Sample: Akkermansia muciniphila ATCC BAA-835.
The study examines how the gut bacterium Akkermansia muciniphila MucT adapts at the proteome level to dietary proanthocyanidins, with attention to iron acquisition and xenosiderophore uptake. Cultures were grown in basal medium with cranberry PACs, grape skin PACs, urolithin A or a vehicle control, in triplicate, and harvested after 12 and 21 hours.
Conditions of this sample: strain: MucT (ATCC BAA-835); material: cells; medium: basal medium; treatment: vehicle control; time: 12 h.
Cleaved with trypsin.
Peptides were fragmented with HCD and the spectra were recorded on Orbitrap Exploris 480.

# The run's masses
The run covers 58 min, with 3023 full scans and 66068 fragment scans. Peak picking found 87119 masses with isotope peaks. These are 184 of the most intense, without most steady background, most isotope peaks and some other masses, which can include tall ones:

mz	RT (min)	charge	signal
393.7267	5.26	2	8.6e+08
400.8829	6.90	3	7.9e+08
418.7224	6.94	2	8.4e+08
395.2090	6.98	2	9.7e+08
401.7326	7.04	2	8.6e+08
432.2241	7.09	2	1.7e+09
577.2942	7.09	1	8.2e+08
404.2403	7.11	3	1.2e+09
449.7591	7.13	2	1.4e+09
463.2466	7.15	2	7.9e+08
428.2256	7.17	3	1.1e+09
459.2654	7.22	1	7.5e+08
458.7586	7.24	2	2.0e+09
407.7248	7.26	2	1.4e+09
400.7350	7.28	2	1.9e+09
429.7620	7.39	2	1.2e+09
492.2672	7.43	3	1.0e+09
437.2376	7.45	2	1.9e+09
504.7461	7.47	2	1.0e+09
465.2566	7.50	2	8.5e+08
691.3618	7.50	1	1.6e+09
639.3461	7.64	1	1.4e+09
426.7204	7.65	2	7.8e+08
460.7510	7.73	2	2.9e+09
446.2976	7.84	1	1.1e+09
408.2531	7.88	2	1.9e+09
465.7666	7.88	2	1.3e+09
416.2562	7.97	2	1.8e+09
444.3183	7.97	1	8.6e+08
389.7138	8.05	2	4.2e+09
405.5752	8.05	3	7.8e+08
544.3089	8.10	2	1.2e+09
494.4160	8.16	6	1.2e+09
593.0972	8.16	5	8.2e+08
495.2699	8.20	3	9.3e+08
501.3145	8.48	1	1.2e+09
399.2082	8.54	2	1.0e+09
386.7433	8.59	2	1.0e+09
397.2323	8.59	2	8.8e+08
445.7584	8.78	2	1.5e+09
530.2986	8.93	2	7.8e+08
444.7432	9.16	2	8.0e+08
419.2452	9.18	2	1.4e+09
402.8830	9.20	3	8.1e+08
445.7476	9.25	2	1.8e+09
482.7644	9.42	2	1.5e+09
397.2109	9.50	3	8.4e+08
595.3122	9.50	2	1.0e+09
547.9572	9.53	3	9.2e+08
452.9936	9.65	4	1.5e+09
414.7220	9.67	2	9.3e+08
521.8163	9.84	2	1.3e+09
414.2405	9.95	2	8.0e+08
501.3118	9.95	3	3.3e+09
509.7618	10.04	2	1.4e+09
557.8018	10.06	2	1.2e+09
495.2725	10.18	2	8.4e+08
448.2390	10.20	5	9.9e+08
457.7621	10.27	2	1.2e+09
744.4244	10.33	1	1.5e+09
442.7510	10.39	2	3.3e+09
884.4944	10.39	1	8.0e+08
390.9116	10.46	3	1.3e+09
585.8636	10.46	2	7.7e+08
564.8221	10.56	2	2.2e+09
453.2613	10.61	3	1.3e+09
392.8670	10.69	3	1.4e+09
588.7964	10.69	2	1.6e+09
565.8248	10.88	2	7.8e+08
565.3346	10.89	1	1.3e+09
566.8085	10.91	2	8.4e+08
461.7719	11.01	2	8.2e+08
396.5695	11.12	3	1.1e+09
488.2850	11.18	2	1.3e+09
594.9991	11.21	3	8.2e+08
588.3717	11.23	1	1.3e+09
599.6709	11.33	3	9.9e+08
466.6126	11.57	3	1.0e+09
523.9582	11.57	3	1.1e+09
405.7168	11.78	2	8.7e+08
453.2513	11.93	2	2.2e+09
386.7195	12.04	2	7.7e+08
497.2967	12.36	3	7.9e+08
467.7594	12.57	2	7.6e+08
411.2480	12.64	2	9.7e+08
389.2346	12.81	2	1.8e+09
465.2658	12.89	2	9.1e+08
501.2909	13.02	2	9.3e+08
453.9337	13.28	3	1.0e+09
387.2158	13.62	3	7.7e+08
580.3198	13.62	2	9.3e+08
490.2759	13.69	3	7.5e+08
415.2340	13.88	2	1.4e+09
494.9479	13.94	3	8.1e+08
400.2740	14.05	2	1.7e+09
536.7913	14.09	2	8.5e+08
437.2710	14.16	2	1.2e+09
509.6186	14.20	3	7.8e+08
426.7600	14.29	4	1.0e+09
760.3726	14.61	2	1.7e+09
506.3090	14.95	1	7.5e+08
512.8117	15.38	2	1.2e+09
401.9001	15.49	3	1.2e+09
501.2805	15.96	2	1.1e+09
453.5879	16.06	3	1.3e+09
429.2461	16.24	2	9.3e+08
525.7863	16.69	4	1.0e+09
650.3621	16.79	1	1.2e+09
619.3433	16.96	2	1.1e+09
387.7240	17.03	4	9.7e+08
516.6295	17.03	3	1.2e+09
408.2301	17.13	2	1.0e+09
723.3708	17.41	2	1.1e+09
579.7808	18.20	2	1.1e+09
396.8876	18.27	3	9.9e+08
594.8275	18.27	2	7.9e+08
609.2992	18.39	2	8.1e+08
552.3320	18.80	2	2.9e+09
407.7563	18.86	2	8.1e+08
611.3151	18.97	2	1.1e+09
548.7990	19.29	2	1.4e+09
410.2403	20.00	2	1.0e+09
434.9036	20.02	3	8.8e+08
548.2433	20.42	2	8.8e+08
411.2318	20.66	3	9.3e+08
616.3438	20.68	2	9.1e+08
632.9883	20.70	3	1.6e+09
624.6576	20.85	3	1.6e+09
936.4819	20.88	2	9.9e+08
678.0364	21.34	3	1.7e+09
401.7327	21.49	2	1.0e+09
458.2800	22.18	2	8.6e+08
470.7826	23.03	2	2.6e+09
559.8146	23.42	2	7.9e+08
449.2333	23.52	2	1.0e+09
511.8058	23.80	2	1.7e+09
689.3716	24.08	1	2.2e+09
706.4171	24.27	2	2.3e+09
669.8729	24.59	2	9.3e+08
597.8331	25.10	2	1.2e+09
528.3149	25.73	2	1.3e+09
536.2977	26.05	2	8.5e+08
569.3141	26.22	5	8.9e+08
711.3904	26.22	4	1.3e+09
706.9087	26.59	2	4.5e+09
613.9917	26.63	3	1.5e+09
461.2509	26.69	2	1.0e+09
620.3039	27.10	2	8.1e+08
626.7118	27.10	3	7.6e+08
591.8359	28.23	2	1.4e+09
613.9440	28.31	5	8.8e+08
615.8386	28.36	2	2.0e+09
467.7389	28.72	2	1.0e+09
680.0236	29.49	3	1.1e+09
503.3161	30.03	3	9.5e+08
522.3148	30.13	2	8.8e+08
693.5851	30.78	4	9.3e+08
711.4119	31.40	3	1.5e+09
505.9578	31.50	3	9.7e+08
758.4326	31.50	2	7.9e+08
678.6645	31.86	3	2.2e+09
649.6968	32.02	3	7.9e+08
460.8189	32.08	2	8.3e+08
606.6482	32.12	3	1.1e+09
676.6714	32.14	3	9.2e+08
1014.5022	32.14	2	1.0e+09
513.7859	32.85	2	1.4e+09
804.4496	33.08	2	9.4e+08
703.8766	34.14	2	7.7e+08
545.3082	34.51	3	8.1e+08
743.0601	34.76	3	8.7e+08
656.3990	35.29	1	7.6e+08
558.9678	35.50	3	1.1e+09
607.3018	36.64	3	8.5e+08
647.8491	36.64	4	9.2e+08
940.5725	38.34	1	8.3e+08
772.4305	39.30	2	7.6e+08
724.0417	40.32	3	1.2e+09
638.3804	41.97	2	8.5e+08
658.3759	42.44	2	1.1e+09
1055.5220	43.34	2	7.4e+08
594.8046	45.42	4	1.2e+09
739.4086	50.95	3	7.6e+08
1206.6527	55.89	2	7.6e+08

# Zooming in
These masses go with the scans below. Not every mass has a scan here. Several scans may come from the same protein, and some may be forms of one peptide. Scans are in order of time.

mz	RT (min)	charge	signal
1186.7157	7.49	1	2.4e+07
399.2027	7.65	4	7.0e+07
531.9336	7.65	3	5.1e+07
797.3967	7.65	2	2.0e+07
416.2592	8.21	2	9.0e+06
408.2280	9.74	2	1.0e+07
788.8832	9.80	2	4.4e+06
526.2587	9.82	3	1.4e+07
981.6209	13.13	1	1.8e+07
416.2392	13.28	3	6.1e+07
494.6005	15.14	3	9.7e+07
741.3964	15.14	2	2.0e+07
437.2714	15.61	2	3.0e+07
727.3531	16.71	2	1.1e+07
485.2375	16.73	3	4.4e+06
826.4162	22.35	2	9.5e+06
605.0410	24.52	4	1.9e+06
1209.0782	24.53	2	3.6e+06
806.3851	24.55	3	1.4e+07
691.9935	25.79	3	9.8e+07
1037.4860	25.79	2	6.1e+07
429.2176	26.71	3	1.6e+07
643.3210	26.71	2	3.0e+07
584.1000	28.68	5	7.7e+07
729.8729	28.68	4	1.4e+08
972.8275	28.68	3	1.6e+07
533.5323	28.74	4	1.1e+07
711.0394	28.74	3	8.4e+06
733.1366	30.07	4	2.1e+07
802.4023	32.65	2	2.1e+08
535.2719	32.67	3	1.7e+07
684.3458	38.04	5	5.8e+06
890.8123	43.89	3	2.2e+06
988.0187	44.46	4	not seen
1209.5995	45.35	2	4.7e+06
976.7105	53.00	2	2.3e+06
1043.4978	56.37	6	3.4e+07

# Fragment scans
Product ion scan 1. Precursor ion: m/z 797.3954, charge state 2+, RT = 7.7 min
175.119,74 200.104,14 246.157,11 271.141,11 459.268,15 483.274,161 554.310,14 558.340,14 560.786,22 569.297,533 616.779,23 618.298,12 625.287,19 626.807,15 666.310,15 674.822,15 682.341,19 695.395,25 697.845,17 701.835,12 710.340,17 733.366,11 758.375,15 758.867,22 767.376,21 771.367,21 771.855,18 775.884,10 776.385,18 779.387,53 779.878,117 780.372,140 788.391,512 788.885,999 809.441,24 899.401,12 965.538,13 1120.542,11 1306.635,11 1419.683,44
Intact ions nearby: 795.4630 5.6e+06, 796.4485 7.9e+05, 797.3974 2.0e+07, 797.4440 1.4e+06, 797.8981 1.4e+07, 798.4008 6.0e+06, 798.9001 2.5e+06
Top candidate: QAAADGDRNHVNVAR
How sure: very strong, 99%
Identified fragments: 175.119 y1+, 246.157 y2+, 459.268 y4+, 558.340 y5+, 695.395 y6+, 809.441 y7+, 965.538 y8+, 483.274 y8++, 569.297 y10++, 626.807 y11++, 697.845 y13++, 733.366 y14++, 200.104 b2+, 271.141 b3+, 899.401 b9+, 625.287 b12++, 674.822 b13++, 1419.683 b14+, 710.340 b14++, 560.786 y10-NH3++, 618.298 y11-NH3++, 1306.635 y12-NH3+, 616.779 b12-NH3++, 666.310 b13-NH3++, 701.835 b14-NH3++, 788.391 precursor-H2O++, 788.885 precursor-NH3++

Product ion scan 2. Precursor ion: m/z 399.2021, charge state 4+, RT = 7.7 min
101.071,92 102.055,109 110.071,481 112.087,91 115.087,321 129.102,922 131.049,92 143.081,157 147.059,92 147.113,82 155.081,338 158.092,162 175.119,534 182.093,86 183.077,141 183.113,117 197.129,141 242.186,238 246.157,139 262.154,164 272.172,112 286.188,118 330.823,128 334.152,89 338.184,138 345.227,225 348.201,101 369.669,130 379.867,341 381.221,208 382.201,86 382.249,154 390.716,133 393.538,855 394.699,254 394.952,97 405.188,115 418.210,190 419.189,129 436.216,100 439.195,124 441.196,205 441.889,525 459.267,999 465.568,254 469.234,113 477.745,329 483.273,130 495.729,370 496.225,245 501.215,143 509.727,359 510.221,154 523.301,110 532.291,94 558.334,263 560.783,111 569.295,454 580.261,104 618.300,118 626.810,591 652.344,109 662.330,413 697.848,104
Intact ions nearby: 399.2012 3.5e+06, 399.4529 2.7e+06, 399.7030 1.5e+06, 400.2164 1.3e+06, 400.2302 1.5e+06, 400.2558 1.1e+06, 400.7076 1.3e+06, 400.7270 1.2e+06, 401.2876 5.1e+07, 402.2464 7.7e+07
Same neutral mass as scan 1, in a different charge state and at about the same time. The peaks in common include scan 1's y1+, y2+, y4+, y5+, y8++, y10++, y11++ and y13++.
Top candidate: QAAADGDRNHVNVAR
How sure: very strong, 99%
Identified fragments: 175.119 y1+, 246.157 y2+, 345.227 y3+, 459.267 y4+, 558.334 y5+, 348.201 y6++, 483.273 y8++, 569.295 y10++, 379.867 y10+++, 626.810 y11++, 418.210 y11+++, 662.330 y12++, 441.889 y12+++, 697.848 y13++, 465.568 y13+++, 158.092 y1-NH3+, 560.783 y10-NH3++, 618.300 y11-NH3++, 182.093 b2-H2O+, 183.077 b2-NH3+, 439.195 b5-H2O+, 441.196 b9-H2O++, 509.727 b10-H2O++, 510.221 b10-NH3++, 101.071 a1+, 394.699 precursor-H2O++++, 115.087 internal AA-CO, 143.081 internal AA, 110.071 imm H, 112.087 imm R-NH3, 394.952 precursor-H2O++++ iso1

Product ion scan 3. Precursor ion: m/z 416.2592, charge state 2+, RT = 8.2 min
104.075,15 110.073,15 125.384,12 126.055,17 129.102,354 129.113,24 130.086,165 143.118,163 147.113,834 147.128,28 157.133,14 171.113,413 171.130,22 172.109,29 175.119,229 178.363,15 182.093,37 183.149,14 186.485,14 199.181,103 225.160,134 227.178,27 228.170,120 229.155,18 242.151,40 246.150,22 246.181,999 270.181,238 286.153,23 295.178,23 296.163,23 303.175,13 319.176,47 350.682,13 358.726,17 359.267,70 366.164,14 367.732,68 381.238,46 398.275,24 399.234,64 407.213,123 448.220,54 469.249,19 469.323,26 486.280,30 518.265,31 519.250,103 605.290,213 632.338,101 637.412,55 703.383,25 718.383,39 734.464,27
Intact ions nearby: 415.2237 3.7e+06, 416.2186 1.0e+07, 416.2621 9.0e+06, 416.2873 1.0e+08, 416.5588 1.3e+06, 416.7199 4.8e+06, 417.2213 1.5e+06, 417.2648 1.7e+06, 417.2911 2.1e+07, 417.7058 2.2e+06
Top candidate: no reliable match

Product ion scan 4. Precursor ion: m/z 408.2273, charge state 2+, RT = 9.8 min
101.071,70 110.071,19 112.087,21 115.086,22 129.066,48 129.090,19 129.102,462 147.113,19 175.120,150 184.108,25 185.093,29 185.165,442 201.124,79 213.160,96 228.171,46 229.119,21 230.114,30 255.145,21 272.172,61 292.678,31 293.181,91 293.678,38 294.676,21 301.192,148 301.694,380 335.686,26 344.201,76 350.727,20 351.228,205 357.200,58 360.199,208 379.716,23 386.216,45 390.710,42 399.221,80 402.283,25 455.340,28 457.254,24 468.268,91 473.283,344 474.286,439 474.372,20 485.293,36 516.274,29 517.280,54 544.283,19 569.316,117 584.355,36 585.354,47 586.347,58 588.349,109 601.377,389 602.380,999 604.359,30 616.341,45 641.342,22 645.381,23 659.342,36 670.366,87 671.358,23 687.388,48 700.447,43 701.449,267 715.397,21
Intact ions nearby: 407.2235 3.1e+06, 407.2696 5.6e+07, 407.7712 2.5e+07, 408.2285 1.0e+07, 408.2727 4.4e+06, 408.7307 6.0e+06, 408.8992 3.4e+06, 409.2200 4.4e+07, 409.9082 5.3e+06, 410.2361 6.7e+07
Top candidate: QTGRTPR
How sure: strong, 90%
Identified fragments: 175.120 y1+, 272.172 y2+, 586.347 y5+, 293.678 y5++, 687.388 y6+, 344.201 y6++, 230.114 b2+, 544.283 b5+, 641.342 b6+, 255.145 y2-NH3+, 569.316 y5-NH3+, 670.366 y6-NH3+, 335.686 y6-NH3++, 101.071 a1+, 399.221 precursor-H2O++, 112.087 imm R-NH3
Further peaks fit a co-eluting peptide: IVKLGQR, charge 2, m/z 407.27; its peaks: 213.160 b2+, 360.199 y3+, 473.283 y4+, 601.377 y5+, 700.447 y6+

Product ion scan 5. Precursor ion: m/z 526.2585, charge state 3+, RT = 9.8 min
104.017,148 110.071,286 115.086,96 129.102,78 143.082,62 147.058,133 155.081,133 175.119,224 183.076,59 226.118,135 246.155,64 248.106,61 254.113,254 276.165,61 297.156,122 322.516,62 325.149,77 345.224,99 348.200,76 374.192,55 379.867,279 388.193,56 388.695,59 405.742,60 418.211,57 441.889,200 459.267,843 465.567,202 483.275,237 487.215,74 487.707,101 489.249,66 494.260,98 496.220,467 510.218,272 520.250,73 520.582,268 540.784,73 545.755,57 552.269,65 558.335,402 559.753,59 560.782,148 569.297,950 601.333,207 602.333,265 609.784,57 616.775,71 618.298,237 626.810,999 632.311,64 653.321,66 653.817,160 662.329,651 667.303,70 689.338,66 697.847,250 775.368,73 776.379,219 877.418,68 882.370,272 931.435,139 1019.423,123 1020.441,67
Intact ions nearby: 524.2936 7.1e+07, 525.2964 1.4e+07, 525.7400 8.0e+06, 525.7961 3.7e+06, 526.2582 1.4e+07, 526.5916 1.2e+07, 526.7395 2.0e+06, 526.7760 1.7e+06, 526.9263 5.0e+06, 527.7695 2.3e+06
Compared with scan 1, the neutral mass is about 17.02 Da lighter. Recurring here: that scan's y1+, y2+, y4+, y5+, y8++, y10++, y11++ and y13++. Moved by the same mass, divided by the ion's charge: scan 1's b2+ to 183.076, b3+ to 254.113, b9+ to 882.370, b12++ to 616.775.
Top candidate: (pyro)-QAAADGDRNHVNVAR
How sure: very strong, 99%
Identified fragments: 175.119 y1+, 246.155 y2+, 345.224 y3+, 459.267 y4+, 558.335 y5+, 348.200 y6++, 483.275 y8++, 540.784 y9++, 569.297 y10++, 626.810 y11++, 662.329 y12++, 441.889 y12+++, 697.847 y13++, 465.567 y13+++, 489.249 y14+++, 183.076 b2+, 254.113 b3+, 325.149 b4+, 882.370 b9+, 1019.423 b10+, 510.218 b10++, 559.753 b11++, 616.775 b12++, 560.782 y10-NH3++, 618.298 y11-NH3++, 653.321 y12-H2O++, 653.817 y12-NH3++, 689.338 y13-NH3++, 155.081 a2+, 226.118 a3+, 297.156 a4+, 520.250 precursor-H2O+++, 520.582 precursor-NH3+++, 115.086 internal AA-CO, 143.082 internal AA, 110.071 imm H

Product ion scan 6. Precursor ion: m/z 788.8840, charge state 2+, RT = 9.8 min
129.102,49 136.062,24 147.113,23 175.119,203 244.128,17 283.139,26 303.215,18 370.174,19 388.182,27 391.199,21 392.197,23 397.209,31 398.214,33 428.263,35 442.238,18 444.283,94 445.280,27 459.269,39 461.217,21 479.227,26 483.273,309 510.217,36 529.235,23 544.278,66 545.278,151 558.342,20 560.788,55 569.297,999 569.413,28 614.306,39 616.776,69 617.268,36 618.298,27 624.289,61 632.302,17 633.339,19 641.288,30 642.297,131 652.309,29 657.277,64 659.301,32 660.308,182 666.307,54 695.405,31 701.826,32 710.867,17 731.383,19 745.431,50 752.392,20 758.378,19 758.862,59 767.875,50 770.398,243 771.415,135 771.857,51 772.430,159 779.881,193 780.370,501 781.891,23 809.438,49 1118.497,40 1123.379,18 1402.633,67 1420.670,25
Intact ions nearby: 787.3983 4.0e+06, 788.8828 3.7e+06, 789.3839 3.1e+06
The same neutral mass as scan 5, in a different charge state and at about the same time. Shared peaks include scan 5's b10++, b12++, y1+, y4+, y5+, y8++ and y10++.
Top candidate: (pyro)-QAAADGDRNHVNVAR
How sure: very strong, 99%
Identified fragments: 175.119 y1+, 459.269 y4+, 558.342 y5+, 809.438 y7+, 483.273 y8++, 569.297 y10++, 510.217 b10++, 1118.497 b11+, 616.776 b12++, 666.307 b13++, 1402.633 b14+, 701.826 b14++, 442.238 y4-NH3+, 560.788 y10-NH3++, 618.298 y11-NH3++, 779.881 precursor-H2O++, 780.370 precursor-NH3++

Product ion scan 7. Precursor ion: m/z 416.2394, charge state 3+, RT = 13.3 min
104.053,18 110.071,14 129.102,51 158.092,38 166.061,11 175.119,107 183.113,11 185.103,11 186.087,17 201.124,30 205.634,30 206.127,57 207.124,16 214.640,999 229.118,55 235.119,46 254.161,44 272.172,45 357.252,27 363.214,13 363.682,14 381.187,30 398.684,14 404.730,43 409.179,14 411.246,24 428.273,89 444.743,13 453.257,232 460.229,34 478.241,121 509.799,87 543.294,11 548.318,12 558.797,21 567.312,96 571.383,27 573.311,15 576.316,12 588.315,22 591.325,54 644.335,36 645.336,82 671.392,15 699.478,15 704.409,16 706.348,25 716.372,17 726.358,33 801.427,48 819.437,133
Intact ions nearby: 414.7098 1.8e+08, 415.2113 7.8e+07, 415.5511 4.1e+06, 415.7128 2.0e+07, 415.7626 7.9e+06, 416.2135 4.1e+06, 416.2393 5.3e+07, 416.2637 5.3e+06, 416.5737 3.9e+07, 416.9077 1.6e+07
Top candidate: HPLSREAPLAR
How sure: moderate, 70%
Not ruled out: another sequence or form (very weak, 30%)
Identified fragments: 175.119 y1+, 235.119 b2+, 591.325 b5+, 444.743 b8++, 158.092 y1-NH3+, 207.124 a2+, 110.071 imm H

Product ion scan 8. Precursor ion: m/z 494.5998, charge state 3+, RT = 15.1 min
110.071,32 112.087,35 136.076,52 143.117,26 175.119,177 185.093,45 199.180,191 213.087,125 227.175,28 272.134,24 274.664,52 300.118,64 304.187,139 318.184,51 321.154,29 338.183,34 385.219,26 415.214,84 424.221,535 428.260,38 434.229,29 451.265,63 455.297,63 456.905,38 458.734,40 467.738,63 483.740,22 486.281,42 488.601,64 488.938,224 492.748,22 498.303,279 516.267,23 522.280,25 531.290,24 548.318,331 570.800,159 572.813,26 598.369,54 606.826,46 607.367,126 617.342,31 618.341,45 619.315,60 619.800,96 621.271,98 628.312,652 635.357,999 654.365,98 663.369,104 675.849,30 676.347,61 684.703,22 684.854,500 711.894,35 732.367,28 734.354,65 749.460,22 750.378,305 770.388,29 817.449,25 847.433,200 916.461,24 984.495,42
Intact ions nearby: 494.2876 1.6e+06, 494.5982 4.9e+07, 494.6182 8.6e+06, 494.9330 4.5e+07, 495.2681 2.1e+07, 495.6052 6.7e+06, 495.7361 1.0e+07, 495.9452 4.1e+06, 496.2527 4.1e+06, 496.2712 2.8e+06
Top candidate: LIDRHPDSPLYR
How sure: very strong, 99%
Identified fragments: 175.119 y1+, 338.183 y2+, 451.265 y3+, 548.318 y4+, 274.664 y4++, 750.378 y6+, 984.495 y8+, 492.748 y8++, 570.800 y9++, 628.312 y10++, 684.854 y11++, 456.905 y11+++, 227.175 b2+, 498.303 b4+, 635.357 b5+, 318.184 b5++, 847.433 b7+, 424.221 b7++, 467.738 b8++, 516.267 b9++, 572.813 b10++, 321.154 y2-NH3+, 531.290 y4-NH3+, 732.367 y6-H2O+, 483.740 y8-H2O++, 619.315 y10-H2O++, 619.800 y10-NH3++, 675.849 y11-H2O++, 676.347 y11-NH3++, 617.342 b5-H2O+, 618.341 b5-NH3+, 415.214 b7-H2O++, 916.461 b8-H2O+, 458.734 b8-H2O++, 199.180 a2+, 607.367 a5+, 488.601 precursor-H2O+++, 185.093 internal SP, 213.087 internal PD, 272.134 internal DR, 300.118 internal PDS, 385.219 internal IDR, 522.280 internal IDRH, 110.071 imm H, 112.087 imm R-NH3, 136.076 imm Y

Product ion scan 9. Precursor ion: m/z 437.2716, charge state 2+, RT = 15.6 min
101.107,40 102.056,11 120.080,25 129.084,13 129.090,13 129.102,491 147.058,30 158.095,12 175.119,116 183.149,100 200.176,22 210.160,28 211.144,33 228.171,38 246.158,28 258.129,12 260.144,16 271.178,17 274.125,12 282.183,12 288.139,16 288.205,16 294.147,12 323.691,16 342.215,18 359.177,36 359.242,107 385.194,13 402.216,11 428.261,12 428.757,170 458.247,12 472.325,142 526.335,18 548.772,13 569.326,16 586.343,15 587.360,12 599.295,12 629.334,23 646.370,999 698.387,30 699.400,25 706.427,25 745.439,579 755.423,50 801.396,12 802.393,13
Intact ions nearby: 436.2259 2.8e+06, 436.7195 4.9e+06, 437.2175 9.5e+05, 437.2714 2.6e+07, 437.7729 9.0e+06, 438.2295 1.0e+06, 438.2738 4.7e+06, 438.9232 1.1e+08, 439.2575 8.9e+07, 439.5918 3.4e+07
Top candidate: KMAAAILR
How sure: strong, 90%
Not ruled out: KMAAIALR (very weak, 5%)
Two adjacent residues could be the other way round.
Identified fragments, taking the likeliest candidate: 175.119 y1+, 288.205 y2+, 472.325 y4+, 745.439 y7+, 260.144 b2+, 402.216 b4+, 586.343 b6+, 158.095 y1-NH3+, 271.178 y2-NH3+, 526.335 y5-NH3+, 385.194 b4-NH3+, 101.107 a1+, 428.261 precursor-H2O++, 428.757 precursor-NH3++, 274.125 internal MAA

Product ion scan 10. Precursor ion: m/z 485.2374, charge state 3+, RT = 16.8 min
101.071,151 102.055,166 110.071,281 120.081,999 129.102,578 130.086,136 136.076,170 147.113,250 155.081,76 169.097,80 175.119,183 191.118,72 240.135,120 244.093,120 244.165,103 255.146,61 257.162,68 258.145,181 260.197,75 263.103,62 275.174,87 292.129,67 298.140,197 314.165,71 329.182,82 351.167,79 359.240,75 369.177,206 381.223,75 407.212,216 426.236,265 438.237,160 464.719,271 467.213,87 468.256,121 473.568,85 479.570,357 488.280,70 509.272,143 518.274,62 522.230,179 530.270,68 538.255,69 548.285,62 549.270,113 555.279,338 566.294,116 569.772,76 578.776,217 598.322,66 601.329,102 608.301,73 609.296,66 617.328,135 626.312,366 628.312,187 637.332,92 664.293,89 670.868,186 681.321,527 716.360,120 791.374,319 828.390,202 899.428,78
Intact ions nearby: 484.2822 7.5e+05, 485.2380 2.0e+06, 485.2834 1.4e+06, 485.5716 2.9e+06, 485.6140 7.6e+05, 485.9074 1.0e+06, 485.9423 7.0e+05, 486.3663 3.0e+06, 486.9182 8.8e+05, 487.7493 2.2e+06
Top candidate: KEPAEAFDQYQK
How sure: very strong, 99%
Identified fragments: 147.113 y1+, 275.174 y2+, 438.237 y3+, 566.294 y4+, 681.321 y5+, 828.390 y6+, 899.428 y7+, 258.145 b2+, 426.236 b4+, 555.279 b5+, 626.312 b6+, 129.102 y1-H2O+, 130.086 y1-NH3+, 257.162 y2-H2O+, 548.285 y4-H2O+, 549.270 y4-NH3+, 664.293 y5-NH3+, 240.135 b2-H2O+, 169.097 b3-H2O++, 538.255 b5-NH3+, 608.301 b6-H2O+, 598.322 a6+, 244.093 internal DQ, 263.103 internal FD, 292.129 internal QY, 298.140 internal EPA, 369.177 internal PAEA, 101.071 imm Q, 102.055 imm E, 120.081 imm F, 136.076 imm Y

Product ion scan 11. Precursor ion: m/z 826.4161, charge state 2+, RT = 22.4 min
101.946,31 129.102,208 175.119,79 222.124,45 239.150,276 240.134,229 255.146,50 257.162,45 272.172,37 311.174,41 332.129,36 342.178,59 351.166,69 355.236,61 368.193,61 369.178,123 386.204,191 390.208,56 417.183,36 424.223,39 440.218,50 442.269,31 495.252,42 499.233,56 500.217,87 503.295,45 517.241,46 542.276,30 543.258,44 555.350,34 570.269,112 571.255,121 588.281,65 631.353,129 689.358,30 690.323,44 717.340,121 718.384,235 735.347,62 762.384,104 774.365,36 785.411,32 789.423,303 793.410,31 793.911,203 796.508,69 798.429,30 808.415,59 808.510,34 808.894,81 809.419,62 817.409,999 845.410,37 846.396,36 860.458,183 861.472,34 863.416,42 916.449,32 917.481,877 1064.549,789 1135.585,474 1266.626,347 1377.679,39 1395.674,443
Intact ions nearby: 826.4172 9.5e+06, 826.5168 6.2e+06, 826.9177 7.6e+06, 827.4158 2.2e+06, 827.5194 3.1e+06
Top candidate: QKEMAFGAASGALTNR
How sure: very strong, 99%
Identified fragments: 175.119 y1+, 390.208 y3+, 503.295 y4+, 631.353 y6+, 718.384 y7+, 789.423 y8+, 860.458 y9+, 917.481 y10+, 1064.549 y11+, 1135.585 y12+, 1266.626 y13+, 1395.674 y14+, 762.384 y15++, 257.162 b2+, 386.204 b3+, 517.241 b4+, 588.281 b5+, 735.347 b6+, 863.416 b8+, 239.150 b2-H2O+, 240.134 b2-NH3+, 368.193 b3-H2O+, 369.178 b3-NH3+, 499.233 b4-H2O+, 500.217 b4-NH3+, 570.269 b5-H2O+, 571.255 b5-NH3+, 717.340 b6-H2O+, 774.365 b7-H2O+, 817.409 precursor-H2O++, 332.129 internal EMA

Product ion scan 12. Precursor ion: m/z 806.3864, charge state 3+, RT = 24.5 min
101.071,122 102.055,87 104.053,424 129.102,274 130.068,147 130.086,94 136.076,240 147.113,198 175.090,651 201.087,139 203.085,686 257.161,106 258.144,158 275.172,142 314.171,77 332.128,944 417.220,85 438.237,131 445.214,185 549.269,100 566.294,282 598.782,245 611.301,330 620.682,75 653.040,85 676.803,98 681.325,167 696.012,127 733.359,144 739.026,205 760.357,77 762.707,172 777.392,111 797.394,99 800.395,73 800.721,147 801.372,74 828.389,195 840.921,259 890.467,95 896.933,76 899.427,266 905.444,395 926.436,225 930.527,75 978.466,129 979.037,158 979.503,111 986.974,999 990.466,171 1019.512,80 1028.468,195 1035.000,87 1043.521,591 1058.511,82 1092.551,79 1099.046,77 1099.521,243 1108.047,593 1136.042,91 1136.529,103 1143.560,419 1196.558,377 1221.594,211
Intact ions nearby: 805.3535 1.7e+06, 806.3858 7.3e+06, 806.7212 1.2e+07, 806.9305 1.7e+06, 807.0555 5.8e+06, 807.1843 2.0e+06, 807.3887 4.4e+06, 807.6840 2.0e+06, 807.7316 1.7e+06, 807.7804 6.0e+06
Relative to scan 10, this peptide measures about 963.45 Da heavier. Shared peaks include scan 10's y1+, y2+, y3+, y4+, y5+, y6+ and y7+. Moved by the same mass: scan 10's b2+ to 1221.594 (b10+ here).
Top candidate: MAELYEARKEPAEAFDQYQK
How sure: very strong, 99%
Identified fragments: 147.113 y1+, 275.172 y2+, 438.237 y3+, 566.294 y4+, 681.325 y5+, 828.389 y6+, 899.427 y7+, 1028.468 y8+, 1196.558 y10+, 598.782 y10++, 840.921 y14++, 905.444 y15++, 986.974 y16++, 1043.521 y17++, 696.012 y17+++, 1108.047 y18++, 739.026 y18+++, 1143.560 y19++, 762.707 y19+++, 203.085 b2+, 332.128 b3+, 445.214 b4+, 1092.551 b9+, 1221.594 b10+, 611.301 b10++, 926.436 b16++, 990.466 b17++, 129.102 y1-H2O+, 130.086 y1-NH3+, 257.161 y2-H2O+, 258.144 y2-NH3+, 549.269 y4-NH3+, 896.933 y15-NH3++, 978.466 y16-NH3++, 1035.000 y17-NH3++, 175.090 a2+, 417.220 a4+, 201.087 internal AE, 314.171 internal AEL, 101.071 imm Q, 102.055 imm E, 104.053 imm M, 136.076 imm Y

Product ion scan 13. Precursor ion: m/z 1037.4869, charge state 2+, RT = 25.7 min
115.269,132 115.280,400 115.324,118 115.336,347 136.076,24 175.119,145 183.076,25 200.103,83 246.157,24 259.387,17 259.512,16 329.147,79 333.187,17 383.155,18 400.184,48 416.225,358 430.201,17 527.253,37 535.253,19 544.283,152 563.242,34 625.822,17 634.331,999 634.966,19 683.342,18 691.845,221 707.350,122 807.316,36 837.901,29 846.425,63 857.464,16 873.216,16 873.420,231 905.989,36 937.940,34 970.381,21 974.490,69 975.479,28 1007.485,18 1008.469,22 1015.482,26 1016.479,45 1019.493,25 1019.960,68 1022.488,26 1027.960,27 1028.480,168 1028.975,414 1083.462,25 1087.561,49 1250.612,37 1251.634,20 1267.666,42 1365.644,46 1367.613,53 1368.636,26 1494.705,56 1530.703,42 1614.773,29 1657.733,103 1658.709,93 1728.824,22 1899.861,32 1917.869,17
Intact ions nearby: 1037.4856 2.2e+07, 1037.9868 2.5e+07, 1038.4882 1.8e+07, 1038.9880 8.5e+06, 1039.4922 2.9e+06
Top candidate: AQEAYEDYLQRYPNSAR
How sure: very strong, 99%
Identified fragments: 175.119 y1+, 246.157 y2+, 333.187 y3+, 544.283 y5+, 707.350 y6+, 1267.666 y10+, 634.331 y10++, 691.845 y11++, 837.901 y13++, 873.420 y14++, 937.940 y15++, 200.103 b2+, 329.147 b3+, 400.184 b4+, 563.242 b5+, 807.316 b7+, 970.381 b8+, 1083.462 b9+, 1367.613 b11+, 1530.703 b12+, 1899.861 b16+, 430.201 y4-NH3+, 527.253 y5-NH3+, 846.425 y7-NH3+, 974.490 y8-NH3+, 1087.561 y9-NH3+, 1250.612 y10-NH3+, 625.822 y10-NH3++, 1365.644 y11-NH3+, 683.342 y11-NH3++, 1494.705 y12-NH3+, 1657.733 y13-NH3+, 1728.824 y14-NH3+, 183.076 b2-NH3+, 383.155 b4-NH3+, 535.253 a5+, 1028.480 precursor-H2O++, 1028.975 precursor-NH3++, 136.076 imm Y

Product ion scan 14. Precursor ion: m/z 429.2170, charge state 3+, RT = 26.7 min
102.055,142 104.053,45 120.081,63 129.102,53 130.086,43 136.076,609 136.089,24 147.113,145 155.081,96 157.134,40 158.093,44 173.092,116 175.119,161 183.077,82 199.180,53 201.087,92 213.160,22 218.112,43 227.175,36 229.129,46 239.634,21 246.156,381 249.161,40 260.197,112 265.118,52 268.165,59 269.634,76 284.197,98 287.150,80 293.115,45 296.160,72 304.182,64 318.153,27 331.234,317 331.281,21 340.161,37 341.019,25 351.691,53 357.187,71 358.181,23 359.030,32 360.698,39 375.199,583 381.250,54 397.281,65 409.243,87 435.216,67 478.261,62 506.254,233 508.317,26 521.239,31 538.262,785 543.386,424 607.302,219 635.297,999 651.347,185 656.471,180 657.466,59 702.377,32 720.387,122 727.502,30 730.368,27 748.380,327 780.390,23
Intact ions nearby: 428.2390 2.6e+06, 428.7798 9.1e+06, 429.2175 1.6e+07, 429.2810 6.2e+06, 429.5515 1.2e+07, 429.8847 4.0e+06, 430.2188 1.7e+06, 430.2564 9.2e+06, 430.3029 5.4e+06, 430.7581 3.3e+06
Top candidate: FRMAELYEAR
How sure: very strong, 99%
Identified fragments: 175.119 y1+, 246.156 y2+, 375.199 y3+, 538.262 y4+, 269.634 y4++, 651.347 y5+, 780.390 y6+, 435.216 b3+, 218.112 b3++, 506.254 b4+, 635.297 b5+, 318.153 b5++, 748.380 b6+, 158.093 y1-NH3+, 229.129 y2-NH3+, 357.187 y3-H2O+, 521.239 y4-NH3+, 287.150 b2-NH3+, 730.368 b6-H2O+, 478.261 a4+, 607.302 a5+, 720.387 a6+, 265.118 internal YE-CO, 293.115 internal YE, 102.055 imm E, 104.053 imm M, 120.081 imm F, 136.076 imm Y
Further peaks fit a co-eluting peptide: EAILVAIK, charge 2, m/z 428.78; its peaks: 147.113 y1+, 201.087 b2+, 260.197 y2+, 331.234 y3+, 543.386 y5+, 656.471 y6+, 727.502 y7+

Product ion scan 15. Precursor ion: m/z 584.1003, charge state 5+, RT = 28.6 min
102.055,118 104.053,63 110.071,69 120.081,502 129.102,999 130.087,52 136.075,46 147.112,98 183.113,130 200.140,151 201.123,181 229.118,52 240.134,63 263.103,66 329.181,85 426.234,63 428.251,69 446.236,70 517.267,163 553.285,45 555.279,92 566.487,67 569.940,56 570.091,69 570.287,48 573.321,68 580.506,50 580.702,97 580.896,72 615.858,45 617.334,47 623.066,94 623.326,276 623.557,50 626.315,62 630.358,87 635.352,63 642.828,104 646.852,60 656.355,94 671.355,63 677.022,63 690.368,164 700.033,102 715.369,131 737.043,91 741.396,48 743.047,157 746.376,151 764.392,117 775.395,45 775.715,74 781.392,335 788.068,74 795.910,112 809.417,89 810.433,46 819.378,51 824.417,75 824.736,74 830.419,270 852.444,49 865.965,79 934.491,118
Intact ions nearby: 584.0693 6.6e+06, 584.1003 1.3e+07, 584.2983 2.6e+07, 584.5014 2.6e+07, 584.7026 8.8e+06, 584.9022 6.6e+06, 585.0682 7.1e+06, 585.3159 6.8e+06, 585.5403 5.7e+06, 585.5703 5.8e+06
Against scan 10, the neutral mass is about 1462.77 Da heavier. Shared peaks include scan 10's b4+, b5+ and b6+.
Top candidate: KEPAEAFDQYQKLIDRHPDSPLYR
How sure: strong, 90%
Identified fragments: 635.352 y5+, 741.396 y12++, 677.022 y16+++, 715.369 y17+++, 764.392 y18+++, 788.068 y19+++, 426.234 b4+, 555.279 b5+, 626.315 b6+, 617.334 y5-H2O+, 240.134 b2-H2O+, 102.055 imm E, 110.071 imm H, 120.081 imm F, 136.075 imm Y

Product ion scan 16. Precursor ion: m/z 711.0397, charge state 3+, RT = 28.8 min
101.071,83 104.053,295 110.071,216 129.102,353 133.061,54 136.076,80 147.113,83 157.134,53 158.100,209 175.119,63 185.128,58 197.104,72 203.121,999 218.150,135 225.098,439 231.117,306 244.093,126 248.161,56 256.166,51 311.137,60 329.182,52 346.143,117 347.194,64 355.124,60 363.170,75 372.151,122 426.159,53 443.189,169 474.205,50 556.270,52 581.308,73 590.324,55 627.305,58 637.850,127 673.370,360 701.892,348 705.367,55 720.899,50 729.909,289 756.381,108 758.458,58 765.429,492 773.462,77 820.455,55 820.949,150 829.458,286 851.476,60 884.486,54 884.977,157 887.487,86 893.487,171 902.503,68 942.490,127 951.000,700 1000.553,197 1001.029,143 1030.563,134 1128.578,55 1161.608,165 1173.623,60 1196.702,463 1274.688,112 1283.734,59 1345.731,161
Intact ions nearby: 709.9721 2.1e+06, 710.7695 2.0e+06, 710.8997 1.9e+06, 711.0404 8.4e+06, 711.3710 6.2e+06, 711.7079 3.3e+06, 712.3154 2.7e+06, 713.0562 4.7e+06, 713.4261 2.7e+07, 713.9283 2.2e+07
Top candidate: MVDQQAIALMQEARAKEAK
How sure: very strong, 99%
Identified fragments: 147.113 y1+, 218.150 y2+, 347.194 y3+, 773.462 y7+, 902.503 y8+, 1030.563 y9+, 1161.608 y10+, 581.308 y10++, 1274.688 y11+, 637.850 y11++, 1345.731 y12+, 673.370 y12++, 729.909 y13++, 765.429 y14++, 829.458 y15++, 893.487 y16++, 951.000 y17++, 231.117 b2+, 346.143 b3+, 474.205 b4+, 129.102 y1-H2O+, 329.182 y3-H2O+, 884.486 y8-H2O+, 720.899 y13-H2O++, 820.455 y15-H2O++, 820.949 y15-NH3++, 884.977 y16-NH3++, 942.490 y17-NH3++, 203.121 a2+, 705.367 precursor-NH3+++, 157.134 internal AI-CO, 185.128 internal AI, 244.093 internal DQ, 256.166 internal AIA, 372.151 internal DQQ, 443.189 internal DQQA, 101.071 imm Q, 104.053 imm M

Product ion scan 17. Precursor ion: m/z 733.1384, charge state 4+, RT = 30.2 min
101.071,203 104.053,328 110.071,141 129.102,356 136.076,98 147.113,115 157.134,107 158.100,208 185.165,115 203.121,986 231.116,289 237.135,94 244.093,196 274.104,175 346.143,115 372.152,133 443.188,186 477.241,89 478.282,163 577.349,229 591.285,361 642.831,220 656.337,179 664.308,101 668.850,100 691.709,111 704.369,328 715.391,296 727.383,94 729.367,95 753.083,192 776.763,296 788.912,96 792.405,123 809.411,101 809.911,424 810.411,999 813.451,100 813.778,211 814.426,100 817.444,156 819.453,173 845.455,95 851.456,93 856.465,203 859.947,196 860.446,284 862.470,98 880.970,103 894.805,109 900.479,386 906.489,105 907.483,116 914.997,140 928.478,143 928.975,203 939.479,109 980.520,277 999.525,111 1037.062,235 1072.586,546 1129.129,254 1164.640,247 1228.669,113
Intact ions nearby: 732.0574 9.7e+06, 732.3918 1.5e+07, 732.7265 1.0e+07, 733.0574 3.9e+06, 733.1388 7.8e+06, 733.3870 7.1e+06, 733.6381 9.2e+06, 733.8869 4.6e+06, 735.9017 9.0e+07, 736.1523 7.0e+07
Compared with scan 16, the neutral mass is about 798.43 Da heavier. Recurring here: scan 16's b2+, b3+ and y1+. Moved by the same mass, divided by the ion's charge: that scan's y10++ to 980.520 (y18++ here), y11++ to 1037.062 (y19++ here), y12++ to 1072.586 (y20++ here), y13++ to 1129.129 (y21++ here), y14++ to 1164.640 (y22++ here).
Top candidate: MVDQQAIALMQEARAKEAKNDLSGAIK
How sure: strong, 90%
Identified fragments: 147.113 y1+, 817.444 y8+, 914.997 y17++, 980.520 y18++, 1037.062 y19++, 691.709 y19+++, 1072.586 y20++, 715.391 y20+++, 1129.129 y21++, 753.083 y21+++, 1164.640 y22++, 776.763 y22+++, 1228.669 y23++, 819.453 y23+++, 900.479 y25+++, 231.116 b2+, 346.143 b3+, 928.478 b26+++, 129.102 y1-H2O+, 906.489 y17-NH3++, 203.121 a2+, 244.093 internal DQ, 372.152 internal DQQ, 443.188 internal DQQA, 101.071 imm Q, 104.053 imm M
Further peaks fit a co-eluting peptide: VIQHVPADMGGALLKETMQR, charge 3, m/z 732.05; its peaks: 478.282 b4+, 577.349 b5+, 664.308 y5+, 792.405 y6+

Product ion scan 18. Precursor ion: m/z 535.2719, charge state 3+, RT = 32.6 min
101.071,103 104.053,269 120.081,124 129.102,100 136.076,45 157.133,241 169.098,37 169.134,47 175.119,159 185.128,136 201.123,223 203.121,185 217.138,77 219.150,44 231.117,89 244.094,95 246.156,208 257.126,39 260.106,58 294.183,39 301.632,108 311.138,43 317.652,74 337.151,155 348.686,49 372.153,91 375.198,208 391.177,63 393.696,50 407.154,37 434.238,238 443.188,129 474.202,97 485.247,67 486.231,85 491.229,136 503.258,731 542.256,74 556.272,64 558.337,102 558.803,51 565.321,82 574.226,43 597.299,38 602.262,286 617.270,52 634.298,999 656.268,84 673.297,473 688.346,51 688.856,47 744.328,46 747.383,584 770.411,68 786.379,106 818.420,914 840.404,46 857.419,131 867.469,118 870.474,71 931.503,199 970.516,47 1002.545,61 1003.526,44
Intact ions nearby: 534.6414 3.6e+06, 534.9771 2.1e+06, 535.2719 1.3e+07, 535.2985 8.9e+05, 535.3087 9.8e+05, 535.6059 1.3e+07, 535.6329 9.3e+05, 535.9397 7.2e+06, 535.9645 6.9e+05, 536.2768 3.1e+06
Relative to scan 16, this peptide measures about 527.30 Da lighter. Recurring here: that scan's b2+ and b4+. Shifted by that mass, divided by the ion's charge: scan 16's y7+ to 246.156 (y2+ here), y8+ to 375.198 (y3+ here), y9+ to 503.258 (y4+ here), y10+ to 634.298 (y5+ here), y10++ to 317.652 (y5++ here).
Top candidate: MVDQQAIALMQEAR
How sure: very strong, 99%
Identified fragments: 175.119 y1+, 246.156 y2+, 375.198 y3+, 503.258 y4+, 634.298 y5+, 317.652 y5++, 747.383 y6+, 818.420 y7+, 931.503 y8+, 1002.545 y9+, 231.117 b2+, 474.202 b4+, 602.262 b5+, 673.297 b6+, 786.379 b7+, 857.419 b8+, 485.247 y4-H2O+, 486.231 y4-NH3+, 617.270 y5-NH3+, 656.268 b6-NH3+, 203.121 a2+, 157.133 internal AI-CO, 185.128 internal AI, 244.094 internal DQ, 257.126 internal QQ, 260.106 internal MQ, 372.153 internal DQQ, 443.188 internal DQQA, 101.071 imm Q, 104.053 imm M

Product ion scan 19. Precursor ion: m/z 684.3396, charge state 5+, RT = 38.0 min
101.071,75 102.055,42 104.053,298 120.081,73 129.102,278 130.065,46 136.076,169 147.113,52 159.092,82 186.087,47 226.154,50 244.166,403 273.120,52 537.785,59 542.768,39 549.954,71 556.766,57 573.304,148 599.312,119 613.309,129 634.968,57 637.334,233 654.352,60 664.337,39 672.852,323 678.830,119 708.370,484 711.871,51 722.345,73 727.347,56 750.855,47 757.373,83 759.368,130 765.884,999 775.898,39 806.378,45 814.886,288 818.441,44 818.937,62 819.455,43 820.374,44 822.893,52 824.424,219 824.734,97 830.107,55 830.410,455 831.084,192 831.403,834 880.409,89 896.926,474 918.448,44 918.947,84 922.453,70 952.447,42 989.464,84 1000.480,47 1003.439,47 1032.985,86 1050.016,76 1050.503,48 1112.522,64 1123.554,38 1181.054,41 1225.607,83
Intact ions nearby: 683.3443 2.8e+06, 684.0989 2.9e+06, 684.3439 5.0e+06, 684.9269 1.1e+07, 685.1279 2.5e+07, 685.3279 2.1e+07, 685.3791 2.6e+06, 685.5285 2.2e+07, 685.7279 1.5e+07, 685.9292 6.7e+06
Top candidate: unassigned

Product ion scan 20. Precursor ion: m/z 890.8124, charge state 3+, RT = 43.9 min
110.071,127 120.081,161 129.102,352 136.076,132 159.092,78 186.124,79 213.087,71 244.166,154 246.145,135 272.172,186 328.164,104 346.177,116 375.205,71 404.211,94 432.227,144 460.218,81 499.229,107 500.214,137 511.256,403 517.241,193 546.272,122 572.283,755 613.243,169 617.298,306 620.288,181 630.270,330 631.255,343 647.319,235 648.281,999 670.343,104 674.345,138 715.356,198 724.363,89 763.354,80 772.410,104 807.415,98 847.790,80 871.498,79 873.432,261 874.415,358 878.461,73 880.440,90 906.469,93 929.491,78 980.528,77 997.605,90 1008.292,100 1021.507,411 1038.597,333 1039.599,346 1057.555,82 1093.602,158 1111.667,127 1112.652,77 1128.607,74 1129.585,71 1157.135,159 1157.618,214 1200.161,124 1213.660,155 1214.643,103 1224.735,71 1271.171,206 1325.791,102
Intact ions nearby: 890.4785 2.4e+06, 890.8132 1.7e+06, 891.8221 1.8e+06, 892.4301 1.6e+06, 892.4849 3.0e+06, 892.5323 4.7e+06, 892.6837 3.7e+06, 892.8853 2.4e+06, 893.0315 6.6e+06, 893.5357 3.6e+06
Top candidate: unassigned

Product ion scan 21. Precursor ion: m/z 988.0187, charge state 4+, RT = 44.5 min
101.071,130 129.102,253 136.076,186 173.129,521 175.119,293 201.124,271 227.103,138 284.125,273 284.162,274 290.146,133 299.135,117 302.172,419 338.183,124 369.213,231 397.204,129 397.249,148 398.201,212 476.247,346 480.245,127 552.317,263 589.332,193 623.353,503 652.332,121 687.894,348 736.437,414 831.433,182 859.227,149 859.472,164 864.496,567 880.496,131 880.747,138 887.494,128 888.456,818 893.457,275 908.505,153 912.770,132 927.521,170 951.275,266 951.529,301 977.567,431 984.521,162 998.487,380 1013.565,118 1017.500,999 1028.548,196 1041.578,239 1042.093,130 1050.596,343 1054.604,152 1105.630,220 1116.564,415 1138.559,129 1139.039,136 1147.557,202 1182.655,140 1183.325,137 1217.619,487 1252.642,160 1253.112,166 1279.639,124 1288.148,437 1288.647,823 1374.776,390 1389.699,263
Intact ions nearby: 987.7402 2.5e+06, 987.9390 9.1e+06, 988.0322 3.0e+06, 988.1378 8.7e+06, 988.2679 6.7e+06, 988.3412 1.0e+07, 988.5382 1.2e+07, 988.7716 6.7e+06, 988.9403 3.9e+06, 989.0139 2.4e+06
Top candidate: GRMKEAIEAYQNLVDNYPNSPLAPTAQLQIATLYR
How sure: strong, 90%
Identified fragments: 175.119 y1+, 338.183 y2+, 552.317 y4+, 623.353 y5+, 736.437 y6+, 864.496 y7+, 1105.630 y9+, 1374.776 y12+, 687.894 y12++, 998.487 b17++, 1147.557 b20++, 1288.148 b23++, 1138.559 b20-H2O++, 1139.039 b20-NH3++, 1279.639 b23-NH3++, 299.135 internal PNS, 369.213 internal SPLA, 101.071 imm Q, 136.076 imm Y, 1288.647 b23++ iso1

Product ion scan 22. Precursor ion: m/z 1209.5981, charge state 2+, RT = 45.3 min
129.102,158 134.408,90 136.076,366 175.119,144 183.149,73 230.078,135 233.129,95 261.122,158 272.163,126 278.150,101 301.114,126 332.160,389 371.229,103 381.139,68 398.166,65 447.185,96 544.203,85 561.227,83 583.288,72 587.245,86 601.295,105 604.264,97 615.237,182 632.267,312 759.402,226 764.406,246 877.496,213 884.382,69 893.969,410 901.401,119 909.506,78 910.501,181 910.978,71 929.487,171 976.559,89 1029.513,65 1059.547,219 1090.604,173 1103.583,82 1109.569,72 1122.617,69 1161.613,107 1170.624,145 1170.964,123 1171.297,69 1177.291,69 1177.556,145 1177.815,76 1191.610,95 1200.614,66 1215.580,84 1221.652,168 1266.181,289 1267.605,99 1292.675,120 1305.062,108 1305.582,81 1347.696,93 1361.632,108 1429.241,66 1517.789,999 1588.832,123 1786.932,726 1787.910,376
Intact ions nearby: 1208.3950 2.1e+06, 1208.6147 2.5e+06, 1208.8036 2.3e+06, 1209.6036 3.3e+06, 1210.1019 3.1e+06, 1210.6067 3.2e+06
Top candidate: DNAPYAPTAPQAMNVLGNYLAAR
How sure: very strong, 99%
Identified fragments: 175.119 y1+, 764.406 y7+, 877.496 y8+, 976.559 y9+, 1090.604 y10+, 1221.652 y11+, 1292.675 y12+, 1517.789 y14+, 759.402 y14++, 1588.832 y15+, 1786.932 y17+, 893.969 y17++, 929.487 y18++, 1059.547 y20++, 230.078 b2+, 301.114 b3+, 398.166 b4+, 561.227 b5+, 632.267 b6+, 901.401 b9+, 381.139 b4-NH3+, 544.203 b5-NH3+, 615.237 b6-NH3+, 884.382 b9-NH3+, 233.129 internal PY-CO, 261.122 internal PY, 332.160 internal APY, 601.295 internal PYAPTA, 136.076 imm Y

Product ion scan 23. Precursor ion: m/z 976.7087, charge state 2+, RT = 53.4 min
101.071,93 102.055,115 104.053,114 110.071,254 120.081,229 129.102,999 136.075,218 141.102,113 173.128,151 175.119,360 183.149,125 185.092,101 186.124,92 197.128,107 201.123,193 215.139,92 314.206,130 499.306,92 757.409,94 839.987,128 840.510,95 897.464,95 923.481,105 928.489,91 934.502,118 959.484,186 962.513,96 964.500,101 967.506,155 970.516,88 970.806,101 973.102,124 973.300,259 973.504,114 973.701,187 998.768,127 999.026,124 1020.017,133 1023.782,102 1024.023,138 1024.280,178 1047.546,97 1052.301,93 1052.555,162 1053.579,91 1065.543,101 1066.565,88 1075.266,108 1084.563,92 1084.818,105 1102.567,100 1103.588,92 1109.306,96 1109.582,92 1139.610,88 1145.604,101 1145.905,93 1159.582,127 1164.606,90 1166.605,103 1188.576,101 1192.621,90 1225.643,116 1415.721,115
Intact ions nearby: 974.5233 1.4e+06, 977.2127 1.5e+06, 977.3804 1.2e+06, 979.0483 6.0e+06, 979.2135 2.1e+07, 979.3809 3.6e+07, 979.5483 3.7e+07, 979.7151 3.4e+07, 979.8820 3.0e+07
Top candidate: no confident match

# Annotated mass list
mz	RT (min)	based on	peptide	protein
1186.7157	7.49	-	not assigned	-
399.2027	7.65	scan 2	QAAADGDRNHVNVAR	Tetratricopeptide TPR_2 repeat protein (B2UPH0)
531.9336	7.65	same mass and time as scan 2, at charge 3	QAAADGDRNHVNVAR	Tetratricopeptide TPR_2 repeat protein (B2UPH0)
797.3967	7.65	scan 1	QAAADGDRNHVNVAR	Tetratricopeptide TPR_2 repeat protein (B2UPH0)
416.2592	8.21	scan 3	not assigned	-
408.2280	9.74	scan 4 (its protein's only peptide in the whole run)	QTGRTPR	Pyridoxal phosphate-dependent aminotransferase (A0A2N8HDF8) (rests on one peptide)
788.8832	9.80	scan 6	(pyro)-QAAADGDRNHVNVAR	Tetratricopeptide TPR_2 repeat protein (B2UPH0)
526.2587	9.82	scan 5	(pyro)-QAAADGDRNHVNVAR	Tetratricopeptide TPR_2 repeat protein (B2UPH0)
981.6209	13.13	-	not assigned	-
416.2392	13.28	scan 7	HPLSREAPLAR (uncertain)	Tetratricopeptide TPR_2 repeat protein (B2UPH0), if the peptide is right
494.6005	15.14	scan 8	LIDRHPDSPLYR	Tetratricopeptide TPR_2 repeat protein (B2UPH0)
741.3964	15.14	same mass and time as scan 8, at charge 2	LIDRHPDSPLYR	Tetratricopeptide TPR_2 repeat protein (B2UPH0)
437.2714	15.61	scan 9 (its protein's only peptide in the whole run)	KMAAAILR	Putative Peptidoglycan domain protein (A0A6N2RIP9) (rests on one peptide)
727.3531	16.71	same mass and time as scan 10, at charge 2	KEPAEAFDQYQK	Tetratricopeptide TPR_2 repeat protein (B2UPH0)
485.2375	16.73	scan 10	KEPAEAFDQYQK	Tetratricopeptide TPR_2 repeat protein (B2UPH0)
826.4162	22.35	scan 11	QKEMAFGAASGALTNR	Tetratricopeptide TPR_2 repeat protein (B2UPH0)
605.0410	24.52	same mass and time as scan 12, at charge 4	MAELYEARKEPAEAFDQYQK	Tetratricopeptide TPR_2 repeat protein (B2UPH0)
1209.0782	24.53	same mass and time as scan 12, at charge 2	MAELYEARKEPAEAFDQYQK	Tetratricopeptide TPR_2 repeat protein (B2UPH0)
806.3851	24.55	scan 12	MAELYEARKEPAEAFDQYQK	Tetratricopeptide TPR_2 repeat protein (B2UPH0)
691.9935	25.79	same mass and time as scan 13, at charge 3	AQEAYEDYLQRYPNSAR	Tetratricopeptide TPR_2 repeat protein (B2UPH0)
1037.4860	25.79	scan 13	AQEAYEDYLQRYPNSAR	Tetratricopeptide TPR_2 repeat protein (B2UPH0)
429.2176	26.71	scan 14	FRMAELYEAR	Tetratricopeptide TPR_2 repeat protein (B2UPH0)
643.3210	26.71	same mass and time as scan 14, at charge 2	FRMAELYEAR	Tetratricopeptide TPR_2 repeat protein (B2UPH0)
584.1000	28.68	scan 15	KEPAEAFDQYQKLIDRHPDSPLYR	Tetratricopeptide TPR_2 repeat protein (B2UPH0)
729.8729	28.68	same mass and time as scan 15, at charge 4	KEPAEAFDQYQKLIDRHPDSPLYR	Tetratricopeptide TPR_2 repeat protein (B2UPH0)
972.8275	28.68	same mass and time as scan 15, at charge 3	KEPAEAFDQYQKLIDRHPDSPLYR	Tetratricopeptide TPR_2 repeat protein (B2UPH0)
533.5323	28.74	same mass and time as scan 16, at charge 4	MVDQQAIALMQEARAKEAK	Tetratricopeptide TPR_2 repeat protein (B2UPH0)
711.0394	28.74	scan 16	MVDQQAIALMQEARAKEAK	Tetratricopeptide TPR_2 repeat protein (B2UPH0)
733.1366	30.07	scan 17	MVDQQAIALMQEARAKEAKNDLSGAIK	Tetratricopeptide TPR_2 repeat protein (B2UPH0)
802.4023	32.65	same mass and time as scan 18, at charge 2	MVDQQAIALMQEAR	Tetratricopeptide TPR_2 repeat protein (B2UPH0)
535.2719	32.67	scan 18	MVDQQAIALMQEAR	Tetratricopeptide TPR_2 repeat protein (B2UPH0)
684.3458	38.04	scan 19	not assigned	-
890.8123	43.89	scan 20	not assigned	-
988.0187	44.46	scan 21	GRMKEAIEAYQNLVDNYPNSPLAPTAQLQIATLYR	Tetratricopeptide TPR_2 repeat protein (B2UPH0)
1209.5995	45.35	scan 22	DNAPYAPTAPQAMNVLGNYLAAR	Tetratricopeptide TPR_2 repeat protein (B2UPH0)
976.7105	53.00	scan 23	not assigned	-
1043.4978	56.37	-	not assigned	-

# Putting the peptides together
- Scans 1, 2, 5, 6, 8, 10, 11, 12, 13, 14, 15, 16, 17, 18, 21 and 22: 13 peptides of Tetratricopeptide TPR_2 repeat protein (Amuc_0610, B2UPH0). These scans cover residues 35-61, 81-114, 120-135 and 158-247 of its 316 residues. Scan 7 may belong here too.